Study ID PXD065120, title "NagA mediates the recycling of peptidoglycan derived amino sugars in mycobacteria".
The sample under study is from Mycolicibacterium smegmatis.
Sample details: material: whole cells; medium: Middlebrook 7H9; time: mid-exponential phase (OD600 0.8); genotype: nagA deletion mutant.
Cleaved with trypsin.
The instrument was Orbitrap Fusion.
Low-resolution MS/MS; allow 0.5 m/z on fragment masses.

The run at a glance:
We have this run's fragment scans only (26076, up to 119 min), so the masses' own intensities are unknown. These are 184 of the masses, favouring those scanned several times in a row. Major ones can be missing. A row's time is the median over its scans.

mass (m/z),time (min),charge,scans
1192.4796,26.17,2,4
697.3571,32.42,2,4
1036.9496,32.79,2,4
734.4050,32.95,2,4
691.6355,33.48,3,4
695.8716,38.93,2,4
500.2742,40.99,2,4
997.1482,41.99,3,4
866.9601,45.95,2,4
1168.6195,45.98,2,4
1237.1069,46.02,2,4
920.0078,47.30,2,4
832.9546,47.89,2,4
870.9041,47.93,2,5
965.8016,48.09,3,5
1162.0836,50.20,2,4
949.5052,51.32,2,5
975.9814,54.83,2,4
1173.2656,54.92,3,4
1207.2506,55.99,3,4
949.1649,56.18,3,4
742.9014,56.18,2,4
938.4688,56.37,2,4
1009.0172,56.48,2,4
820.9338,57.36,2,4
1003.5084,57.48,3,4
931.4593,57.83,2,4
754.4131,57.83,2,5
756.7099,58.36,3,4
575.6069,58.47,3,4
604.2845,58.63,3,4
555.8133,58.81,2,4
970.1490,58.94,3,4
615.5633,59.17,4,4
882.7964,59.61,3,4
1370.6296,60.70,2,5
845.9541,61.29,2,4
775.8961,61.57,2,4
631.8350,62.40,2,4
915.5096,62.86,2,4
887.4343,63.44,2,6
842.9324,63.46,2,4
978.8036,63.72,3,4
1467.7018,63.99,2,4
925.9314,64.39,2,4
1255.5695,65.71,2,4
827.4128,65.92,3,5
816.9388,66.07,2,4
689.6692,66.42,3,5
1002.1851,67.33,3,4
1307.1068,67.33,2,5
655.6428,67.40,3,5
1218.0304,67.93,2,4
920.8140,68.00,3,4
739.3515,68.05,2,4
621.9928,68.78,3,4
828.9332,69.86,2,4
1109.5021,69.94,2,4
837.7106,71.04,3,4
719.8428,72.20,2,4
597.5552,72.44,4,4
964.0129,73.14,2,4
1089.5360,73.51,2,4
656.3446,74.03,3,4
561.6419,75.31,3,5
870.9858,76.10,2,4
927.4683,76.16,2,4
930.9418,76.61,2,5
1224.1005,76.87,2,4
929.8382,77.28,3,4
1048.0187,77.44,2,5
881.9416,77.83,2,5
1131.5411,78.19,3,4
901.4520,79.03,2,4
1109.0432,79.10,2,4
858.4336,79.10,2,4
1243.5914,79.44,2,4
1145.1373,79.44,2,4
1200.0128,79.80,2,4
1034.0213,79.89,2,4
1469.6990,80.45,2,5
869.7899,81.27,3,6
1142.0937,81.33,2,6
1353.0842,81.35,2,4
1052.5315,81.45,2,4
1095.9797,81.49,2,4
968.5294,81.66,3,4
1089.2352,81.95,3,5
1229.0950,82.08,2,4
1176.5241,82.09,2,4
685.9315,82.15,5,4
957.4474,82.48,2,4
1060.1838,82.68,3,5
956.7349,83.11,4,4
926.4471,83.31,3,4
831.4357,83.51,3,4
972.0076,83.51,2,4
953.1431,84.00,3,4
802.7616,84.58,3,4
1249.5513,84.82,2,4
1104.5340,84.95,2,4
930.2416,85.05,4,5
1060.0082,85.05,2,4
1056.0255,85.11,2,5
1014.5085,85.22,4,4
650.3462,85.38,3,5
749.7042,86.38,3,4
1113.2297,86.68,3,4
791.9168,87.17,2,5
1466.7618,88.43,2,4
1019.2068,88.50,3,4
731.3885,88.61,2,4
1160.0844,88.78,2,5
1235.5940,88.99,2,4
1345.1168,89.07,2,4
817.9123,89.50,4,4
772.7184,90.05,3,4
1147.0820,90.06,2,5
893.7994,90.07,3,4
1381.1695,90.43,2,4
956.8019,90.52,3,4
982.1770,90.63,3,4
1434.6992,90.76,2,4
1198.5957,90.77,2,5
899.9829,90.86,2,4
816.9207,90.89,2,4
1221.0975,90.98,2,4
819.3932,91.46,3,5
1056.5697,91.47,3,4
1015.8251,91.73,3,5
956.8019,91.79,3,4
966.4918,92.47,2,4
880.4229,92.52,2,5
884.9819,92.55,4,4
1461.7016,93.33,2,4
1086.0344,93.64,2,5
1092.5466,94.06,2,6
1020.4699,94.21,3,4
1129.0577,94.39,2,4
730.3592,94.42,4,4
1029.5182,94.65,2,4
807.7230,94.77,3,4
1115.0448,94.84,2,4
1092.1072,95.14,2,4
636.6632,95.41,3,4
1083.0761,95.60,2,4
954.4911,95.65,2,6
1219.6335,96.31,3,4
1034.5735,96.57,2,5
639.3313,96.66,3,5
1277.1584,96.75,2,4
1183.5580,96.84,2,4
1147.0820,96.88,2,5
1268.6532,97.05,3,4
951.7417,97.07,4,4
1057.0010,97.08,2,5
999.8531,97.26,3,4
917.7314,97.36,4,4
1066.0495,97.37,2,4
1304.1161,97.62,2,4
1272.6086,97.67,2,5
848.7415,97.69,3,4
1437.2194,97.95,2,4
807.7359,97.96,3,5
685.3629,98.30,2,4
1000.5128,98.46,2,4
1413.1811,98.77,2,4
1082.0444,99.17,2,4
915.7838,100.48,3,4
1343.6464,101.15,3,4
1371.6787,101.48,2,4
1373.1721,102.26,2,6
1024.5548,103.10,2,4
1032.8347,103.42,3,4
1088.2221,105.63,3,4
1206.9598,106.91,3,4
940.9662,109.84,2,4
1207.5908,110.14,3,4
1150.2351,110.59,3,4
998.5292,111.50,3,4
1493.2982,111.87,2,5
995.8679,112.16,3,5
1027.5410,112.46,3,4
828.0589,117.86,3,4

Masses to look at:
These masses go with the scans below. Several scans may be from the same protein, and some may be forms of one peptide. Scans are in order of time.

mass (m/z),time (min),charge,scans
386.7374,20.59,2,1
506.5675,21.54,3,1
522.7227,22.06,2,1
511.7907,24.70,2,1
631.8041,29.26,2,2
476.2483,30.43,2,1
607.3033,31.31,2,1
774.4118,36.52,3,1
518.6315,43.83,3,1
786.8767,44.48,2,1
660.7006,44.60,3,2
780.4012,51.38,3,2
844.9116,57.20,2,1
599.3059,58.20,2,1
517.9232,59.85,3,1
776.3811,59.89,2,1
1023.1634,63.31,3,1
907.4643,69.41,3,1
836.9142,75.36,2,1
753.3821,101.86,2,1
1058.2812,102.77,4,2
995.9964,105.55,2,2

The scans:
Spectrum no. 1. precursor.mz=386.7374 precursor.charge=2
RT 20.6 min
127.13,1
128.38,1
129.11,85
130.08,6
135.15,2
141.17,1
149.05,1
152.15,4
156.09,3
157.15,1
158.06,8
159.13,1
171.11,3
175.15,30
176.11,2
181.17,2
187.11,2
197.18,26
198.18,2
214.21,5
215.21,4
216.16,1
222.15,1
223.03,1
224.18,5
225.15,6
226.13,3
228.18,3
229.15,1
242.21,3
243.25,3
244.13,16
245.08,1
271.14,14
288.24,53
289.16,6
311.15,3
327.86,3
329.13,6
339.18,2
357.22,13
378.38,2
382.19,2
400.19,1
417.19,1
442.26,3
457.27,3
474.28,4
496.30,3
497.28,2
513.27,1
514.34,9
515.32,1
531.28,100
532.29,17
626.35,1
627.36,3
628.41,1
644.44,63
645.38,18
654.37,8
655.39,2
Ions assigned:
175.15 y1
288.24 y2
474.28 y4
531.28 y5
644.44 y6
242.21 b2
158.06 y1-NH3
514.34 y5-NH3
627.36 y6-NH3
224.18 b2-H2O
225.15 b2-NH3
339.18 b4-NH3
214.21 a2
271.14 a3 or y2-NH3
515.32 y5-NH3 M+1
532.29 y5 M+1
628.41 y6-NH3 M+1
645.38 y6 M+1
Candidate: KIGGEIR, confident
From: Pyridoxal 5'-phosphate synthase subunit PdxS (pdxS, A0QWG8)

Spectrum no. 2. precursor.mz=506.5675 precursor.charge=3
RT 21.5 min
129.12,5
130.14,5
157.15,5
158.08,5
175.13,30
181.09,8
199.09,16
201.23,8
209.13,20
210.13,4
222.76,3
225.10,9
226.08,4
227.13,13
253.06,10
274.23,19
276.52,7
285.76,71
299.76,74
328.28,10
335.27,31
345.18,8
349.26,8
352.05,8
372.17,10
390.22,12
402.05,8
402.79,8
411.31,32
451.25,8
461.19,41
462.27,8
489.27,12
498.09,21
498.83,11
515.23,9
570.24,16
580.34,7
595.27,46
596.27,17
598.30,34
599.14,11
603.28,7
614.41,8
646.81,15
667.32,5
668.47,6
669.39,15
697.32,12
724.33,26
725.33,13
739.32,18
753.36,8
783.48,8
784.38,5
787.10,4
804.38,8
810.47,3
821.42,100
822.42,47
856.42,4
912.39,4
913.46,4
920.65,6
Ions assigned:
175.13 y1
451.25 y3
595.27 y5
724.33 y6
821.42 y7
411.31 y7++
209.13 b2
598.30 b5
299.76 b5++
697.32 b6
349.26 b6++
157.15 y1-H2O
804.38 y7-NH3
580.34 b5-H2O
181.09 a2
570.24 a5
596.27 y5 M+1
599.14 b5 M+1
725.33 y6 M+1
822.42 y7 M+1
Candidate: HAHDHVPESGFER, confident
From: Iron-sulfur-binding reductase (MSMEI_0673, I7FE09)

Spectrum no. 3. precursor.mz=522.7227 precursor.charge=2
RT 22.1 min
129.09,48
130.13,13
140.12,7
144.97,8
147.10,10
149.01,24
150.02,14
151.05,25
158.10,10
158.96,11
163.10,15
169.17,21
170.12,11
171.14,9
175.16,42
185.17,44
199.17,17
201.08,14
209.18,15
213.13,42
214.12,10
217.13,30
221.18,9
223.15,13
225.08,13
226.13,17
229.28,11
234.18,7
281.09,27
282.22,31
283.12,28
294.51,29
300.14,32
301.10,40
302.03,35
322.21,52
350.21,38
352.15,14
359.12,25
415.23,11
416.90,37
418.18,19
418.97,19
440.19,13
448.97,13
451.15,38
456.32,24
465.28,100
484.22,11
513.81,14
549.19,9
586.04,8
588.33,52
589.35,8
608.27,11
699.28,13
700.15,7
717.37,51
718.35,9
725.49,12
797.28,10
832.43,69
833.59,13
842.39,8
Ions assigned:
175.16 y1
322.21 y2
451.15 y3
588.33 y4
717.37 y5
832.43 y6
416.90 y6++
465.28 y7++
213.13 b2
158.10 y1-NH3
185.17 a2
300.14 a3
842.39 a7
513.81 p-H2O++
589.35 y4 M+1
718.35 y5 M+1
833.59 y6 M+1
Candidate: DPDEHEFR, confident
From: CysO-cysteine peptidase (MSMEI_4780, I7FR33)

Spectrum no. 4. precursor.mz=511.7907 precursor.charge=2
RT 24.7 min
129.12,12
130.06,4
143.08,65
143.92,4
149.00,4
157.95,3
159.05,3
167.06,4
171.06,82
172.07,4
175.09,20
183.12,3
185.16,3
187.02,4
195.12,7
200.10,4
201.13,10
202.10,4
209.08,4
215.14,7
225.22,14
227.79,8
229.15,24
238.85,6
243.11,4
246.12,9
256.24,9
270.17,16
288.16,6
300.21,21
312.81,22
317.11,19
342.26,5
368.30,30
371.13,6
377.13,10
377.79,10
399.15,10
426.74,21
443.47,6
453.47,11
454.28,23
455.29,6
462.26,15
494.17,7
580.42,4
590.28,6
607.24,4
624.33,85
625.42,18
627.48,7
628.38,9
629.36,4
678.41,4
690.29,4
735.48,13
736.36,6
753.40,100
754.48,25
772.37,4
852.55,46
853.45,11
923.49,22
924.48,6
Ions assigned:
175.09 y1
246.12 y2
317.11 y3
454.28 y4
256.24 y5++
624.33 y6
312.81 y6++
753.40 y7
377.13 y7++
852.55 y8
426.74 y8++
923.49 y9
462.26 y9++
171.06 b2
270.17 b3
399.15 b4
229.15 y2-NH3
300.21 y3-NH3
607.24 y6-NH3
368.30 y7-H2O++
143.08 a2
371.13 a4
678.41 a7
455.29 y4 M+1
625.42 y6 M+1
754.48 y7 M+1
853.45 y8 M+1
924.48 y9 M+1
Candidate: VAVELGHAAR, confident
From: Phosphate-specific transport system accessory protein PhoU (phoU, A0R4B7)

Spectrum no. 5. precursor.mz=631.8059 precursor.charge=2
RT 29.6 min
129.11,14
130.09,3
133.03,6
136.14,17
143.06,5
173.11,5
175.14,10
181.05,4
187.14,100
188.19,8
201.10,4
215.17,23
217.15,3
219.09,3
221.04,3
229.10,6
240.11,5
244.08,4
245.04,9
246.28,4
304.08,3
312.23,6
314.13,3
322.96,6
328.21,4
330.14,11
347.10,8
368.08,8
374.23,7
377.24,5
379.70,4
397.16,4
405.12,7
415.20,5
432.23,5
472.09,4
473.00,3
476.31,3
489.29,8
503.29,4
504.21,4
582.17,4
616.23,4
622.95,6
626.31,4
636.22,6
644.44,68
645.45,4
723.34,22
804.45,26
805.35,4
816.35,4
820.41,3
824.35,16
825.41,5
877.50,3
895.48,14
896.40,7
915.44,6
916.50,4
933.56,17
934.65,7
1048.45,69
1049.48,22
Ions assigned:
175.14 y1
347.10 y3
644.44 y6
804.45 y7
933.56 y8
1048.45 y9
215.17 b2
330.14 b3
229.10 y2-NH3
626.31 y6-H2O
915.44 y8-H2O
312.23 b3-H2O
187.14 a2
622.95 p-H2O++
645.45 y6 M+1
805.35 y7 M+1
934.65 y8 M+1
1049.48 y9 M+1
Candidate: TIDEC[Carbamidomethyl]PTVTAR, confident
From: citrate synthase (unknown stereospecificity) (MSMEG_5676, A0R421)

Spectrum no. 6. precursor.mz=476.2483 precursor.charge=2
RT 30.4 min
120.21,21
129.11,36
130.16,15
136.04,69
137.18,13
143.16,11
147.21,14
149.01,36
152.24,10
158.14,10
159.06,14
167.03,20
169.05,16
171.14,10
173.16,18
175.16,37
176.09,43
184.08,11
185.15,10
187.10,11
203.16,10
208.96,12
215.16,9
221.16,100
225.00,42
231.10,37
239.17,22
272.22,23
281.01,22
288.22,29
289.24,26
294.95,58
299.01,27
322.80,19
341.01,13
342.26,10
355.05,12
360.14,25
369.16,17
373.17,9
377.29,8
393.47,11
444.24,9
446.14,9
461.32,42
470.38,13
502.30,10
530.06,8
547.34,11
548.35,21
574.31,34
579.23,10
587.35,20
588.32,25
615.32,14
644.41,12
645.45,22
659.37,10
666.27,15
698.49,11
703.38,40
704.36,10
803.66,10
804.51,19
Ions assigned:
175.16 y1
461.32 y5
574.31 y6
703.38 y7
804.51 y8
158.14 y1-NH3
215.16 y2-NH3
444.24 y5-NH3
221.16 a2
231.10 b2-H2O or y5++
360.14 b3-H2O or y4
704.36 y7 M+1
Candidate: FTELTAGGR, confident
From: Bifunctional enzyme riboflavin biosynthesis protein ribD: diaminohydroxyphosphoribosylaminopyrimidine deaminase + 5-amino-6-(5-phosphoribosylamino)uracil reductase (MSMEI_2718, I7G7F4)

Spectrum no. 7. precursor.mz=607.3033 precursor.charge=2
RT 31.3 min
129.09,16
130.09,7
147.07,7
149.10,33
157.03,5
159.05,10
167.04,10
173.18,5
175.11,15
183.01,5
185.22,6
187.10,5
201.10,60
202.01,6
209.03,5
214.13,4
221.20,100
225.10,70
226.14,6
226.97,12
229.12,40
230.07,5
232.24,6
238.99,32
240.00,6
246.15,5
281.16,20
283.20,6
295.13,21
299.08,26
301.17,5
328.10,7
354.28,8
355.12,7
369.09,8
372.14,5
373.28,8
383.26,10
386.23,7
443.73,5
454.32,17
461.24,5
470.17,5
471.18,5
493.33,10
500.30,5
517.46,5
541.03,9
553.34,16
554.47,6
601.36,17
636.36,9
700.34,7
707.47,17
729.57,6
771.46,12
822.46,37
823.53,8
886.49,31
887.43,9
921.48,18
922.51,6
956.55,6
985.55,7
Ions assigned:
175.11 y1
246.15 y2
383.26 y3
454.32 y4
553.34 y5
700.34 y6
771.46 y7
386.23 y7++
886.49 y8
443.73 y8++
985.55 y9
493.33 y9++
229.12 b2
328.10 b3
541.03 y10-H2O++
201.10 a2
554.47 y5 M+1
887.43 y8 M+1
Candidate: DLVDAM[Oxidation]VAHAR, confident
From: CysO-cysteine peptidase (MSMEI_4780, I7FR33)

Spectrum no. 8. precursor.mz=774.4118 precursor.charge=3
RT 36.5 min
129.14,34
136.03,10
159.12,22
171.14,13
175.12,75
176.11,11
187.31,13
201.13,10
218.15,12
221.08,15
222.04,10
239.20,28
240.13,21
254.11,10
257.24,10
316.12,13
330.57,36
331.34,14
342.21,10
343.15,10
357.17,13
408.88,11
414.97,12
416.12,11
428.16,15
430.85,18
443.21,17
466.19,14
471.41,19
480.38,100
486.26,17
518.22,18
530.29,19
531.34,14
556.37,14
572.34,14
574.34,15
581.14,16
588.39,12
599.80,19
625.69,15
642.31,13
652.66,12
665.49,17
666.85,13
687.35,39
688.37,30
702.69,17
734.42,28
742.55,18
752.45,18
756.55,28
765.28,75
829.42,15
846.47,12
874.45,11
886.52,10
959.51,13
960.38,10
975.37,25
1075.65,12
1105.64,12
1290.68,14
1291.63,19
Ions assigned:
218.15 y2
518.22 y6
846.47 y10
1075.65 y13
574.34 b11++
129.14 y1-H2O
201.13 y2-NH3
443.21 y5-H2O
829.42 y10-NH3
171.14 b2-H2O
959.51 b9-H2O
665.49 b13-H2O++
960.38 b9-H2O M+1
Candidate: STPHSDRPVAVVTGASAGIGAATAK, fairly confident
From: Short-chain dehydrogenase/reductase SDR (MSMEI_0908, I7FEW0)

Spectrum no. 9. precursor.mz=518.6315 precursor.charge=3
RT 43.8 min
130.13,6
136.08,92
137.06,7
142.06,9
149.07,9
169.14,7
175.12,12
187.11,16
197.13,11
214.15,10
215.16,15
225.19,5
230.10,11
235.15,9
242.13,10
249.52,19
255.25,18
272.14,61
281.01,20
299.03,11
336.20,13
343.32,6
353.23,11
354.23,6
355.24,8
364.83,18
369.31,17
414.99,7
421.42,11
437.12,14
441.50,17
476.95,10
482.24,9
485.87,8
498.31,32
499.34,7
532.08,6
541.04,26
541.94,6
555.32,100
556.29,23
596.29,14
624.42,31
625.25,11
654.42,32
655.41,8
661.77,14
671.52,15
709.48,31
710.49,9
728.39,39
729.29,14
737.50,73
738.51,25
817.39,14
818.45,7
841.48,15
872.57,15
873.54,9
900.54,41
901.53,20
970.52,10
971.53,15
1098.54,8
Ions assigned:
175.12 y1
272.14 y2
498.31 y4
555.32 y5
654.42 y6
817.39 y7
671.52 y12++
624.42 b6
737.50 b7
900.54 b8
369.31 b3 or b7++
136.08 imm. Y
499.34 y4 M+1
556.29 y5 M+1
625.25 b6 M+1
655.41 y6 M+1
738.51 b7 M+1
818.45 y7 M+1
901.53 b8 M+1
Candidate: LVRPSAIYVGPEPR, confident
From: citrate synthase (unknown stereospecificity) (MSMEG_5676, A0R421)

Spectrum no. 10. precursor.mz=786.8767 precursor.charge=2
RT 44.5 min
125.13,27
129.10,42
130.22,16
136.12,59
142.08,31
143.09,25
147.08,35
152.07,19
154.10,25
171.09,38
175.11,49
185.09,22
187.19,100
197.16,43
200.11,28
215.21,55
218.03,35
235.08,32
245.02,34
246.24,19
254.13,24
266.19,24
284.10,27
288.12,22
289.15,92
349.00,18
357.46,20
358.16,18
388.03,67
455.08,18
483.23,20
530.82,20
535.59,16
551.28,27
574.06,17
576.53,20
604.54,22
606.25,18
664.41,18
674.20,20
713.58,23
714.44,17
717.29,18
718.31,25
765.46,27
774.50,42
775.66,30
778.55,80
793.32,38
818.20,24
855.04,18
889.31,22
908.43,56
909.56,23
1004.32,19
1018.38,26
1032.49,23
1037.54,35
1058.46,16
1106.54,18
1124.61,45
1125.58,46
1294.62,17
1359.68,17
Ions assigned:
147.08 y1
218.03 y2
289.15 y3
388.03 y4
551.28 y5
664.41 y6
793.32 y7
908.43 y8
1037.54 y9
1124.61 y10
215.21 b2
129.10 y1-H2O
200.11 y2-H2O
1106.54 y10-H2O
197.16 b2-H2O
284.10 b3-H2O
1004.32 b9-H2O
187.19 a2
136.12 imm. Y
909.56 y8 M+1
Candidate: LTSM[Oxidation]SEDELYVAAK, confident
From: Pyridoxal 5'-phosphate synthase subunit PdxS (pdxS, A0QWG8)

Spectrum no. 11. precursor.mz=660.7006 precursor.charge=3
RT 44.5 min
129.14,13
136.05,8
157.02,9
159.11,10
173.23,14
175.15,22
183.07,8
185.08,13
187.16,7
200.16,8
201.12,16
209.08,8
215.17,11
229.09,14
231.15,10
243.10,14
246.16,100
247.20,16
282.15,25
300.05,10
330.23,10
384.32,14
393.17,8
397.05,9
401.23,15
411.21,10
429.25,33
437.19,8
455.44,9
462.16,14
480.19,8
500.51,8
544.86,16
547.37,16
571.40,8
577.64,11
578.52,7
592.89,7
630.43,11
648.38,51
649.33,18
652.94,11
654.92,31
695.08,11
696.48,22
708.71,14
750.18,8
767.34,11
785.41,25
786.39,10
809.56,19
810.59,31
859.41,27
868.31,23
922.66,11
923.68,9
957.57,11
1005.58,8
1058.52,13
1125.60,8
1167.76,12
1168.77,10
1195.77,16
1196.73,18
Ions assigned:
175.15 y1
246.16 y2
547.37 y5
648.38 y6
785.41 y7
393.17 y7++
957.57 y9
1058.52 y10
231.15 b2
330.23 b3
696.48 b6
809.56 b7
922.66 b8
1195.77 b11
810.59 b15++
868.31 b16++
1005.58 b9-H2O
767.34 b14++ or y7-H2O
654.92 p-H2O+++
649.33 y6 M+1
786.39 y7 M+1
Candidate: TEVRPLILTTAHTVSDAR, confident
From: Bifunctional enzyme riboflavin biosynthesis protein ribD: diaminohydroxyphosphoribosylaminopyrimidine deaminase + 5-amino-6-(5-phosphoribosylamino)uracil reductase (MSMEI_2718, I7G7F4)

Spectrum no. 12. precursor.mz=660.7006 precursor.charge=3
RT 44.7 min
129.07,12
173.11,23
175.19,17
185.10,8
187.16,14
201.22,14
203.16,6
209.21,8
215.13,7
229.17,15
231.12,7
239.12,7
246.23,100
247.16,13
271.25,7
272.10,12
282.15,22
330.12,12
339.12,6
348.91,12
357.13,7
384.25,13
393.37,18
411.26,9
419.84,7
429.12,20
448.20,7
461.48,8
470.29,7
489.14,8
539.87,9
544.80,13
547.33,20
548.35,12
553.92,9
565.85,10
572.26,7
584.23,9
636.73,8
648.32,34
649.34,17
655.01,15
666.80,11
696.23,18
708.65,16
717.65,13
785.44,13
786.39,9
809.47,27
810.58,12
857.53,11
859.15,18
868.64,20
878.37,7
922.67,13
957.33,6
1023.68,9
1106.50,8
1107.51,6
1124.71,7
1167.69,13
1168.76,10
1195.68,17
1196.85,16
The same precursor as scan 11 and at about the same time. Shared peaks include scan 11's b11, y1, y2, y5, y6, y7, y7++ and y9.
Ions assigned:
175.19 y1
246.23 y2
448.20 y4
547.33 y5
648.32 y6
785.44 y7
393.37 y7++
957.33 y9
584.23 y16+++
231.12 b2
330.12 b3
348.91 b6++
809.47 b7
922.67 b8
1023.68 b9
1124.71 b10
1195.68 b11
666.80 b12++
717.65 b13++
229.17 y2-NH3
470.29 y9-H2O++
553.92 b10-H2O++
708.65 b13-H2O++
859.15 b16-H2O++
203.16 a2
429.12 y12+++ or y8++
655.01 p-H2O+++
649.34 y6 M+1
1196.85 b11 M+1
Candidate: TEVRPLILTTAHTVSDAR, confident
From: Bifunctional enzyme riboflavin biosynthesis protein ribD: diaminohydroxyphosphoribosylaminopyrimidine deaminase + 5-amino-6-(5-phosphoribosylamino)uracil reductase (MSMEI_2718, I7G7F4)

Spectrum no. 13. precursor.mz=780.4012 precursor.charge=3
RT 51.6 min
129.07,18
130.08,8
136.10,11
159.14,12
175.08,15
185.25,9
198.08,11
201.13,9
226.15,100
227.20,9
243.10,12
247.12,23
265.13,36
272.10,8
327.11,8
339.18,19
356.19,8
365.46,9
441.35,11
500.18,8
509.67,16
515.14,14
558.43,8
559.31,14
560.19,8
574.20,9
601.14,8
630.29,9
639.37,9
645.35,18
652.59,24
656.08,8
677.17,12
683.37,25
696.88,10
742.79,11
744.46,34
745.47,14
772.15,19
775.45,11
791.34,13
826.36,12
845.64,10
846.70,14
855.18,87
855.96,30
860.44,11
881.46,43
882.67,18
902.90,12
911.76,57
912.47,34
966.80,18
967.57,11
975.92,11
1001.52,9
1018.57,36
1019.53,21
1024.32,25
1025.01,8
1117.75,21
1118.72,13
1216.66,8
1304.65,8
Ions assigned:
175.08 y1
515.14 y4
744.46 y6
881.46 y7
441.35 y7++
1018.57 y8
1117.75 y9
559.31 y9++
1216.66 y10
791.34 y13++
826.36 y14++
855.18 y15++
911.76 y16++
975.92 y17++
1024.32 y18++
683.37 y18+++
272.10 y2-NH3
1001.52 y8-NH3
500.18 b4-H2O
1304.65 b12-NH3
265.13 a2
652.59 y11++ or b12-H2O++
136.10 imm. Y
745.47 y6 M+1
1019.53 y8 M+1
1118.72 y9 M+1
Candidate: EYPQLGANYSVVHHTQLLNR, confident
From: Iron-sulfur-binding reductase (MSMEI_0673, I7FE09)

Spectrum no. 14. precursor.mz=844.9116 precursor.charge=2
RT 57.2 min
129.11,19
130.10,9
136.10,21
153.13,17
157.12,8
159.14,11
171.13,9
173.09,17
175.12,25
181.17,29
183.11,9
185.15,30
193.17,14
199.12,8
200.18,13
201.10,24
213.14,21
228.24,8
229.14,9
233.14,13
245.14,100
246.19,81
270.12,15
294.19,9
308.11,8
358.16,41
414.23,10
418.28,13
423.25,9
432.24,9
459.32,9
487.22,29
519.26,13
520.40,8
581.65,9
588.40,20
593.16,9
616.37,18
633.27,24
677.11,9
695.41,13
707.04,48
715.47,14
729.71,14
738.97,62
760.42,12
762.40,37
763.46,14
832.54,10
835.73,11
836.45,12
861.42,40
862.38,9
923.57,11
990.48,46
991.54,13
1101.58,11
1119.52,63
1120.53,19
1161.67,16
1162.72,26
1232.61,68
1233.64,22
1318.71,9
Ions assigned:
175.12 y1
246.19 y2
418.28 y4
519.26 y5
633.27 y6
762.40 y7
861.42 y8
990.48 y9
1119.52 y10
1232.61 y11
738.97 y13++
213.14 b2
157.12 y1-H2O
228.24 y2-H2O
229.14 y2-NH3
185.15 a2
763.46 y7 M+1
862.38 y8 M+1
991.54 y9 M+1
1120.53 y10 M+1
1233.64 y11 M+1
Candidate: VLPM[Oxidation]IEEVENTGDAR, confident
From: citrate synthase (unknown stereospecificity) (MSMEG_5676, A0R421)

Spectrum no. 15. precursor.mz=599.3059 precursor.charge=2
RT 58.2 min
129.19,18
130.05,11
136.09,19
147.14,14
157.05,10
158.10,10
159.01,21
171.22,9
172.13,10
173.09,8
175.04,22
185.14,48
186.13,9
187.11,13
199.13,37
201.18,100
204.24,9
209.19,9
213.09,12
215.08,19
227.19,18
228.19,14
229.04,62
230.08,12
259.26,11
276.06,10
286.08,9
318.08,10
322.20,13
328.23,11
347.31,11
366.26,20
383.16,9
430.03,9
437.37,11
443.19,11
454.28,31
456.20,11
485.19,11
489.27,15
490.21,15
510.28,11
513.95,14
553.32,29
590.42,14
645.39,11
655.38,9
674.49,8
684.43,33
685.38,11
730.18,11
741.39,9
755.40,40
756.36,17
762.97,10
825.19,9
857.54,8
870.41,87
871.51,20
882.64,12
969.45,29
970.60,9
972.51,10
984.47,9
Relative to scan 7, the neutral mass is about 15.99 Da lighter. Recurring here: that scan's b2, b3, y1, y3, y4 and y5. Moved by the same mass, divided by the ion's charge: scan 7's y6 to 684.43, y7 to 755.40, y8 to 870.41, y9 to 969.45, y9++ to 485.19.
Ions assigned:
175.04 y1
383.16 y3
454.28 y4
553.32 y5
684.43 y6
755.40 y7
870.41 y8
969.45 y9
485.19 y9++
229.04 b2
328.23 b3
443.19 b4
645.39 b6
157.05 y1-H2O
158.10 y1-NH3
201.18 a2
590.42 p-H2O++
685.38 y6 M+1
756.36 y7 M+1
871.51 y8 M+1
970.60 y9 M+1
Candidate: DLVDAMVAHAR, confident
From: CysO-cysteine peptidase (MSMEI_4780, I7FR33)

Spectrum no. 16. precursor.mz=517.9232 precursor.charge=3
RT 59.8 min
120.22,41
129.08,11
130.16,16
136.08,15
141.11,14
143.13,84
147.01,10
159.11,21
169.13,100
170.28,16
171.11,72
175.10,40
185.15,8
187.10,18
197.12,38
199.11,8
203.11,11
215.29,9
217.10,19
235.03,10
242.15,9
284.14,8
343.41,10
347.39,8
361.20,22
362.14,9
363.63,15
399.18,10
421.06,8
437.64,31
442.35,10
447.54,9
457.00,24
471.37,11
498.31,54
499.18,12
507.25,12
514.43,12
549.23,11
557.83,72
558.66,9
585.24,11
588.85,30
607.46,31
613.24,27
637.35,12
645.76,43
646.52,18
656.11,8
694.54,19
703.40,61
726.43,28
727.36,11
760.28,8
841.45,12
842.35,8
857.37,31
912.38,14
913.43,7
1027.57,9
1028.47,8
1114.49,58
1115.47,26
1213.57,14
Ions assigned:
175.10 y1
361.20 y2
498.31 y3
613.24 y4
726.43 y5
841.45 y6
912.38 y7
457.00 y7++
1027.57 y8
514.43 y8++
343.41 y8+++
1114.49 y9
557.83 y9++
1213.57 y10
607.46 y10++
656.11 y11++
437.64 y11+++
171.11 b2
242.15 b3
507.25 b6-H2O
347.39 b8-H2O++
143.13 a2
159.11 imm. W
499.18 y3 M+1
727.36 y5 M+1
842.35 y6 M+1
913.43 y7 M+1
1115.47 y9 M+1
Candidate: GLAPVSDADLDHWR, confident
From: Short-chain dehydrogenase/reductase SDR (MSMEI_0908, I7FEW0)

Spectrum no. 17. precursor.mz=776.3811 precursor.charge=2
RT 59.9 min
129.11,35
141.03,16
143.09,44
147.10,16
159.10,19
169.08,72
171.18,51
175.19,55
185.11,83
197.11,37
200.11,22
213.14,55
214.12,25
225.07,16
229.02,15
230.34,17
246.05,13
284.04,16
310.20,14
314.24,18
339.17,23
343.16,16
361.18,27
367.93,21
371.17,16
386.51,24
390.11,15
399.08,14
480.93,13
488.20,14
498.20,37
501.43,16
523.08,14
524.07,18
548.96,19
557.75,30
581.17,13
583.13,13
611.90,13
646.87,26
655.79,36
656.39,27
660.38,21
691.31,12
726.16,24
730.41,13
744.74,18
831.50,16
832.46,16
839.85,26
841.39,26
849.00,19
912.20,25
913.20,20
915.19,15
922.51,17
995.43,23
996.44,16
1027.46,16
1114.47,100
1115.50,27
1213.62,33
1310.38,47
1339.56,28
The same neutral mass as scan 16, in a different charge state and at about the same time. Shared peaks include that scan's y5, y6, y7, y8, y9, y9++, y10 and y11++.
Ions assigned:
175.19 y1
361.18 y2
498.20 y3
726.16 y5
841.39 y6
912.20 y7
1027.46 y8
1114.47 y9
557.75 y9++
1213.62 y10
1310.38 y11
655.79 y11++
691.31 y12++
171.18 b2
339.17 b4
343.16 y2-H2O
143.09 a2
159.10 imm. W
1115.50 y9 M+1
Candidate: GLAPVSDADLDHWR, confident
From: Short-chain dehydrogenase/reductase SDR (MSMEI_0908, I7FEW0)

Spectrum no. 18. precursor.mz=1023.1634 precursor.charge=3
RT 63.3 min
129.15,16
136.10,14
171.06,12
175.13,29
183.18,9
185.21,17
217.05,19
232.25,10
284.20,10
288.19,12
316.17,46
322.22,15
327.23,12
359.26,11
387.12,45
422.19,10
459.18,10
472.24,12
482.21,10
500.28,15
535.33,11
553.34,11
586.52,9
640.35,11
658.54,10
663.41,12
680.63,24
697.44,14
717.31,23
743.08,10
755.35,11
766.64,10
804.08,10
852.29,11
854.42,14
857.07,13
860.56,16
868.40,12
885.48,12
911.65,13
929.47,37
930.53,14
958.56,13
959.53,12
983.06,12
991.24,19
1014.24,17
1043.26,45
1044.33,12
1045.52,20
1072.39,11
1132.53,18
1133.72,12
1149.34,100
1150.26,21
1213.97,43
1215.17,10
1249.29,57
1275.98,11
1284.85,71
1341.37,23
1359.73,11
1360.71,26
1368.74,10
Compared with scan 3, this peptide measures about 2023.04 Da heavier. Recurring here: scan 3's y1, y2 and y5.
Ions assigned:
175.13 y1
322.22 y2
717.31 y5
929.47 y7
1043.26 y17++
1149.34 y19++
766.64 y19+++
1213.97 y20++
1249.29 y21++
1284.85 y22++
1341.37 y23++
217.05 b2
316.17 b3
387.12 b4
500.28 b5
868.40 b9
482.21 b5-H2O
553.34 b6-H2O
288.19 a3
472.24 a5
359.26 y5++ or a4
136.10 imm. Y
930.53 y7 M+1
Candidate: TDVAIAAEPDAHYVLISTRDPDEHEFR, confident
From: CysO-cysteine peptidase (MSMEI_4780, I7FR33)

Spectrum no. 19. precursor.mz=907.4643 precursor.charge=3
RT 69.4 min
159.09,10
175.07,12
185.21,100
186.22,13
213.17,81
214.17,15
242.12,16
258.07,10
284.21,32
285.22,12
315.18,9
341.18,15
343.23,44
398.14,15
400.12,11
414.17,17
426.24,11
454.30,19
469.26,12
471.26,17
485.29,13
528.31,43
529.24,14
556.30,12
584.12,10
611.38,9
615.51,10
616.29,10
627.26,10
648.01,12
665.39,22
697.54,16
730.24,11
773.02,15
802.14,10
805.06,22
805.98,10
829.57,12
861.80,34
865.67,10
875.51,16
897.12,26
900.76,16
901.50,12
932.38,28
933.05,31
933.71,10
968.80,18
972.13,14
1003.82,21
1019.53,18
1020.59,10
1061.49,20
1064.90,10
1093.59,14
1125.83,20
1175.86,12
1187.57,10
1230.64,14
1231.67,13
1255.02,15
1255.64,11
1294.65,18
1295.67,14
Ions assigned:
175.07 y1
343.23 y3
414.17 y4
471.26 y5
528.31 y6
665.39 y7
875.51 y9
1019.53 y11
1294.65 y14
648.01 y14++
697.54 y15++
805.06 y18++
861.80 y19++
897.12 y20++
1003.82 y23++
1061.49 y24++
1175.86 y27++
213.17 b2
284.21 b3
972.13 b23++
1125.83 b26++
185.21 a2
454.30 b5-H2O or y5-NH3
932.38 y10 or y21++
901.50 p-H2O+++
1020.59 y11 M+1
1295.67 y14 M+1
Candidate: VIASTGADAAAALSGAVGAM[Oxidation]SGPLHGGAPAR, confident
From: citrate synthase (unknown stereospecificity) (MSMEG_5676, A0R421)

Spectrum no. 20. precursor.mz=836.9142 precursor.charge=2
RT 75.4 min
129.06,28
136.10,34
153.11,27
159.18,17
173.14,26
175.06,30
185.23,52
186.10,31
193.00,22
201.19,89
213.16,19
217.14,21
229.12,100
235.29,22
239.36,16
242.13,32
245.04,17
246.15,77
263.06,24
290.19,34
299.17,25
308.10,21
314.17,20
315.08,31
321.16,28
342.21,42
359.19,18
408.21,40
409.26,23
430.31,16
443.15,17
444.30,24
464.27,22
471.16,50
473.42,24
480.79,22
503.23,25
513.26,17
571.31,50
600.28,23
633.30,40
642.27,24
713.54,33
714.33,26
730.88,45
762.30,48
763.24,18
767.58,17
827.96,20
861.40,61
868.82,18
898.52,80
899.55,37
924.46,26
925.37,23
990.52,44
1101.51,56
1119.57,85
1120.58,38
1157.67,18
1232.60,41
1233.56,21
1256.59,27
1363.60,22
Relative to scan 14, the neutral mass is about 15.99 Da lighter. The peaks in common include that scan's y1, y2, y6, y7, y8, y9, y10 and y11. Moved by the same mass, divided by the ion's charge: that scan's y13++ to 730.88.
Ions assigned:
175.06 y1
246.15 y2
633.30 y6
762.30 y7
861.40 y8
990.52 y9
1119.57 y10
1232.60 y11
1363.60 y12
730.88 y13++
213.16 b2
229.12 y2-NH3
185.23 a2
827.96 p-H2O++
763.24 y7 M+1
1120.58 y10 M+1
1233.56 y11 M+1
Candidate: VLPMIEEVENTGDAR, confident
From: citrate synthase (unknown stereospecificity) (MSMEG_5676, A0R421)

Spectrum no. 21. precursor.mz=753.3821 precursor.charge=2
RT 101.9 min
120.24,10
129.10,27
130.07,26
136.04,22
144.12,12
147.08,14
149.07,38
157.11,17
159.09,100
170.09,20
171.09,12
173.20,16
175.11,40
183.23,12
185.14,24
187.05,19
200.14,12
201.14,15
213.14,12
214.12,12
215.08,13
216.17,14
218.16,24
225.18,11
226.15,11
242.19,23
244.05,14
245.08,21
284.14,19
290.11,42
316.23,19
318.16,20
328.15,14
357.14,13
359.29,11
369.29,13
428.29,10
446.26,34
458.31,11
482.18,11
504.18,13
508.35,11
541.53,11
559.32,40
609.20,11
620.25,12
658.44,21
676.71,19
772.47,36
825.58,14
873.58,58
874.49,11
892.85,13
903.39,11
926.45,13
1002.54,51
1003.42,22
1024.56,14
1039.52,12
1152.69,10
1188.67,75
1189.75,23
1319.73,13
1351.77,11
Ions assigned:
175.11 y1
446.26 y4
559.32 y5
658.44 y6
772.47 y7
873.58 y8
1002.54 y9
1188.67 y10
1319.73 y11
318.16 b2
504.18 b3
157.11 y1-H2O
290.11 a2
428.29 y4-H2O or y8-H2O++
874.49 y8 M+1
1003.42 y9 M+1
1189.75 y10 M+1
Candidate: WMWETNVLGTLR, confident
From: Short-chain dehydrogenase/reductase SDR (MSMEI_0908, I7FEW0)

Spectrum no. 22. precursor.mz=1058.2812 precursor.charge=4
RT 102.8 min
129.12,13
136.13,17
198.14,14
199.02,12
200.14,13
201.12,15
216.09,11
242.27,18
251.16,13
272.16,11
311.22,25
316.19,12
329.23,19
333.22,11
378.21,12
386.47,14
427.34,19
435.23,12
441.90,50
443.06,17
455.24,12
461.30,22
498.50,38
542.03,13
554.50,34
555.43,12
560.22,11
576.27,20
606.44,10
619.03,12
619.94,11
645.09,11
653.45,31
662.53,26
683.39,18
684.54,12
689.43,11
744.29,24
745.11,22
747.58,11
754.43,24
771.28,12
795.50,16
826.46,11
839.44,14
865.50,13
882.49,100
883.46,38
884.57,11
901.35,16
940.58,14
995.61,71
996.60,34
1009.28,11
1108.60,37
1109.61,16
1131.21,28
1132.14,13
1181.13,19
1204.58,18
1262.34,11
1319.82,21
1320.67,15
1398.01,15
Ions assigned:
333.22 y2
461.30 y3
576.27 y4
689.43 y5
826.46 y6
940.58 y7
1204.58 y9
1009.28 y17++
1131.21 y19++
1262.34 y21++
1398.01 y24++
455.24 b4
683.39 b6
754.43 b7
882.49 b8
441.90 b8++
995.61 b9
498.50 b9++
1108.60 b10
619.03 b11++
662.53 b12++
747.58 b14++
129.12 y1-H2O
316.19 y2-NH3
865.50 b8-NH3
554.50 b5 or b10++
1319.82 y22++ or y10
136.13 imm. Y
883.46 b8 M+1
996.60 b9 M+1
1109.61 b10 M+1
Candidate: IGHFVEAQILQSLGVDYVDESEVLTPADYTNHIDKWK, confident
From: Pyridoxal 5'-phosphate synthase subunit PdxS (pdxS, A0QWG8)

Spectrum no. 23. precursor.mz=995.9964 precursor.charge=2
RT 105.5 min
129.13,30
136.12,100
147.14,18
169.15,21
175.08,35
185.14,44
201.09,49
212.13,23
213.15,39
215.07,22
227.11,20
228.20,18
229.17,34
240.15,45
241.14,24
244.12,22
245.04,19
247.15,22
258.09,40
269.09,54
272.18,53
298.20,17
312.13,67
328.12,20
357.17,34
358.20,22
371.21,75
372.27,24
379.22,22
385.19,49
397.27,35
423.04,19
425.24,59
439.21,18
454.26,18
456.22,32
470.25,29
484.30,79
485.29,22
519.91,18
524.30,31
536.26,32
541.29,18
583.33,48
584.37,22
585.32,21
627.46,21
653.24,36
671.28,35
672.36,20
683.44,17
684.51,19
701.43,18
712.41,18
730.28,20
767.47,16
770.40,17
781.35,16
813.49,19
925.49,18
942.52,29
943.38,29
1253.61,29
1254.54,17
Ions assigned:
269.09 y2
397.27 y3
213.15 b2
328.12 b3
385.19 b4
484.30 b5
583.33 b6
684.51 b7
813.49 b8
942.52 b9
1253.61 b12
379.22 y3-H2O
185.14 a2
357.17 a4
136.12 imm. Y
485.29 b5 M+1
584.37 b6 M+1
1254.54 b12 M+1
Candidate: IVDGVVTEEPVDIVEQYS, confident
From: CysO-cysteine peptidase (MSMEI_4780, I7FR33)

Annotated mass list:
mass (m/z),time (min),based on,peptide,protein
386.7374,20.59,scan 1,KIGGEIR,pdxS
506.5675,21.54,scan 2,HAHDHVPESGFER,Iron-sulfur-binding reductase (I7FE09)
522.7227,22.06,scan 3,DPDEHEFR,CysO-cysteine peptidase (I7FR33)
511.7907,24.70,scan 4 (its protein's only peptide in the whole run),VAVELGHAAR,phoU (rests on one peptide)
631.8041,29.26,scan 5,TIDEC[Carbamidomethyl]PTVTAR,citrate synthase (unknown stereospecificity) (A0R421)
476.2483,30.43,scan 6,FTELTAGGR,Bifunctional enzyme riboflavin biosynthesis protein ribD: diaminohydroxyphosphoribosylaminopyrimidine deaminase + 5-amino-6-(5-phosphoribosylamino)uracil reductase (I7G7F4)
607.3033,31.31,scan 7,DLVDAM[Oxidation]VAHAR,CysO-cysteine peptidase (I7FR33)
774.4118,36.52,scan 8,STPHSDRPVAVVTGASAGIGAATAK,Short-chain dehydrogenase/reductase SDR (I7FEW0)
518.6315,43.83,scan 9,LVRPSAIYVGPEPR,citrate synthase (unknown stereospecificity) (A0R421)
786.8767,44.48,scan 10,LTSM[Oxidation]SEDELYVAAK,pdxS
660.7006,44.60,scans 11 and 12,TEVRPLILTTAHTVSDAR,Bifunctional enzyme riboflavin biosynthesis protein ribD: diaminohydroxyphosphoribosylaminopyrimidine deaminase + 5-amino-6-(5-phosphoribosylamino)uracil reductase (I7G7F4)
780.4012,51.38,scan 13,EYPQLGANYSVVHHTQLLNR,Iron-sulfur-binding reductase (I7FE09)
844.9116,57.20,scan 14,VLPM[Oxidation]IEEVENTGDAR,citrate synthase (unknown stereospecificity) (A0R421)
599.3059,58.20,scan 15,DLVDAMVAHAR,CysO-cysteine peptidase (I7FR33)
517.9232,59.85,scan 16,GLAPVSDADLDHWR,Short-chain dehydrogenase/reductase SDR (I7FEW0)
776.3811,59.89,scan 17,GLAPVSDADLDHWR,Short-chain dehydrogenase/reductase SDR (I7FEW0)
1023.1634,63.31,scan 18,TDVAIAAEPDAHYVLISTRDPDEHEFR,CysO-cysteine peptidase (I7FR33)
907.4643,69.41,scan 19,VIASTGADAAAALSGAVGAM[Oxidation]SGPLHGGAPAR,citrate synthase (unknown stereospecificity) (A0R421)
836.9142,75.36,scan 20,VLPMIEEVENTGDAR,citrate synthase (unknown stereospecificity) (A0R421)
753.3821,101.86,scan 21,WMWETNVLGTLR,Short-chain dehydrogenase/reductase SDR (I7FEW0)
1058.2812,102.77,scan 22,IGHFVEAQILQSLGVDYVDESEVLTPADYTNHIDKWK,pdxS
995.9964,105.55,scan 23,IVDGVVTEEPVDIVEQYS,CysO-cysteine peptidase (I7FR33)

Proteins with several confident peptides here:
- Scans 1, 10 and 22: 3 peptides of Pyridoxal 5'-phosphate synthase subunit PdxS (pdxS, A0QWG8). These scans cover residues 93-129, 175-181 and 183-196 of its 303 residues.
- Scans 2 and 13: 2 peptides of Iron-sulfur-binding reductase (MSMEI_0673, I7FE09). These scans cover residues 369-381 and 591-610 of its 1042 residues.
- Scans 3, 7, 15, 18 and 23: 4 peptides of CysO-cysteine peptidase (MSMEI_4780, I7FR33). These scans cover residues 7-17, 91-117 and 121-138 of its 138 residues.
- Scans 5, 9, 14, 19 and 20: 4 peptides of citrate synthase (unknown stereospecificity) (MSMEG_5676, A0R421). These scans cover residues 139-149, 187-232 and 345-358 of its 377 residues.
- Scans 6, 11 and 12: 2 peptides of Bifunctional enzyme riboflavin biosynthesis protein ribD: diaminohydroxyphosphoribosylaminopyrimidine deaminase + 5-amino-6-(5-phosphoribosylamino)uracil reductase (MSMEI_2718, I7G7F4). These scans cover residues 10-18 and 138-155 of its 260 residues.
- Scans 8, 16, 17 and 21: 3 peptides of Short-chain dehydrogenase/reductase SDR (MSMEI_0908, I7FEW0). These scans cover residues 2-26 and 89-114 of its 249 residues.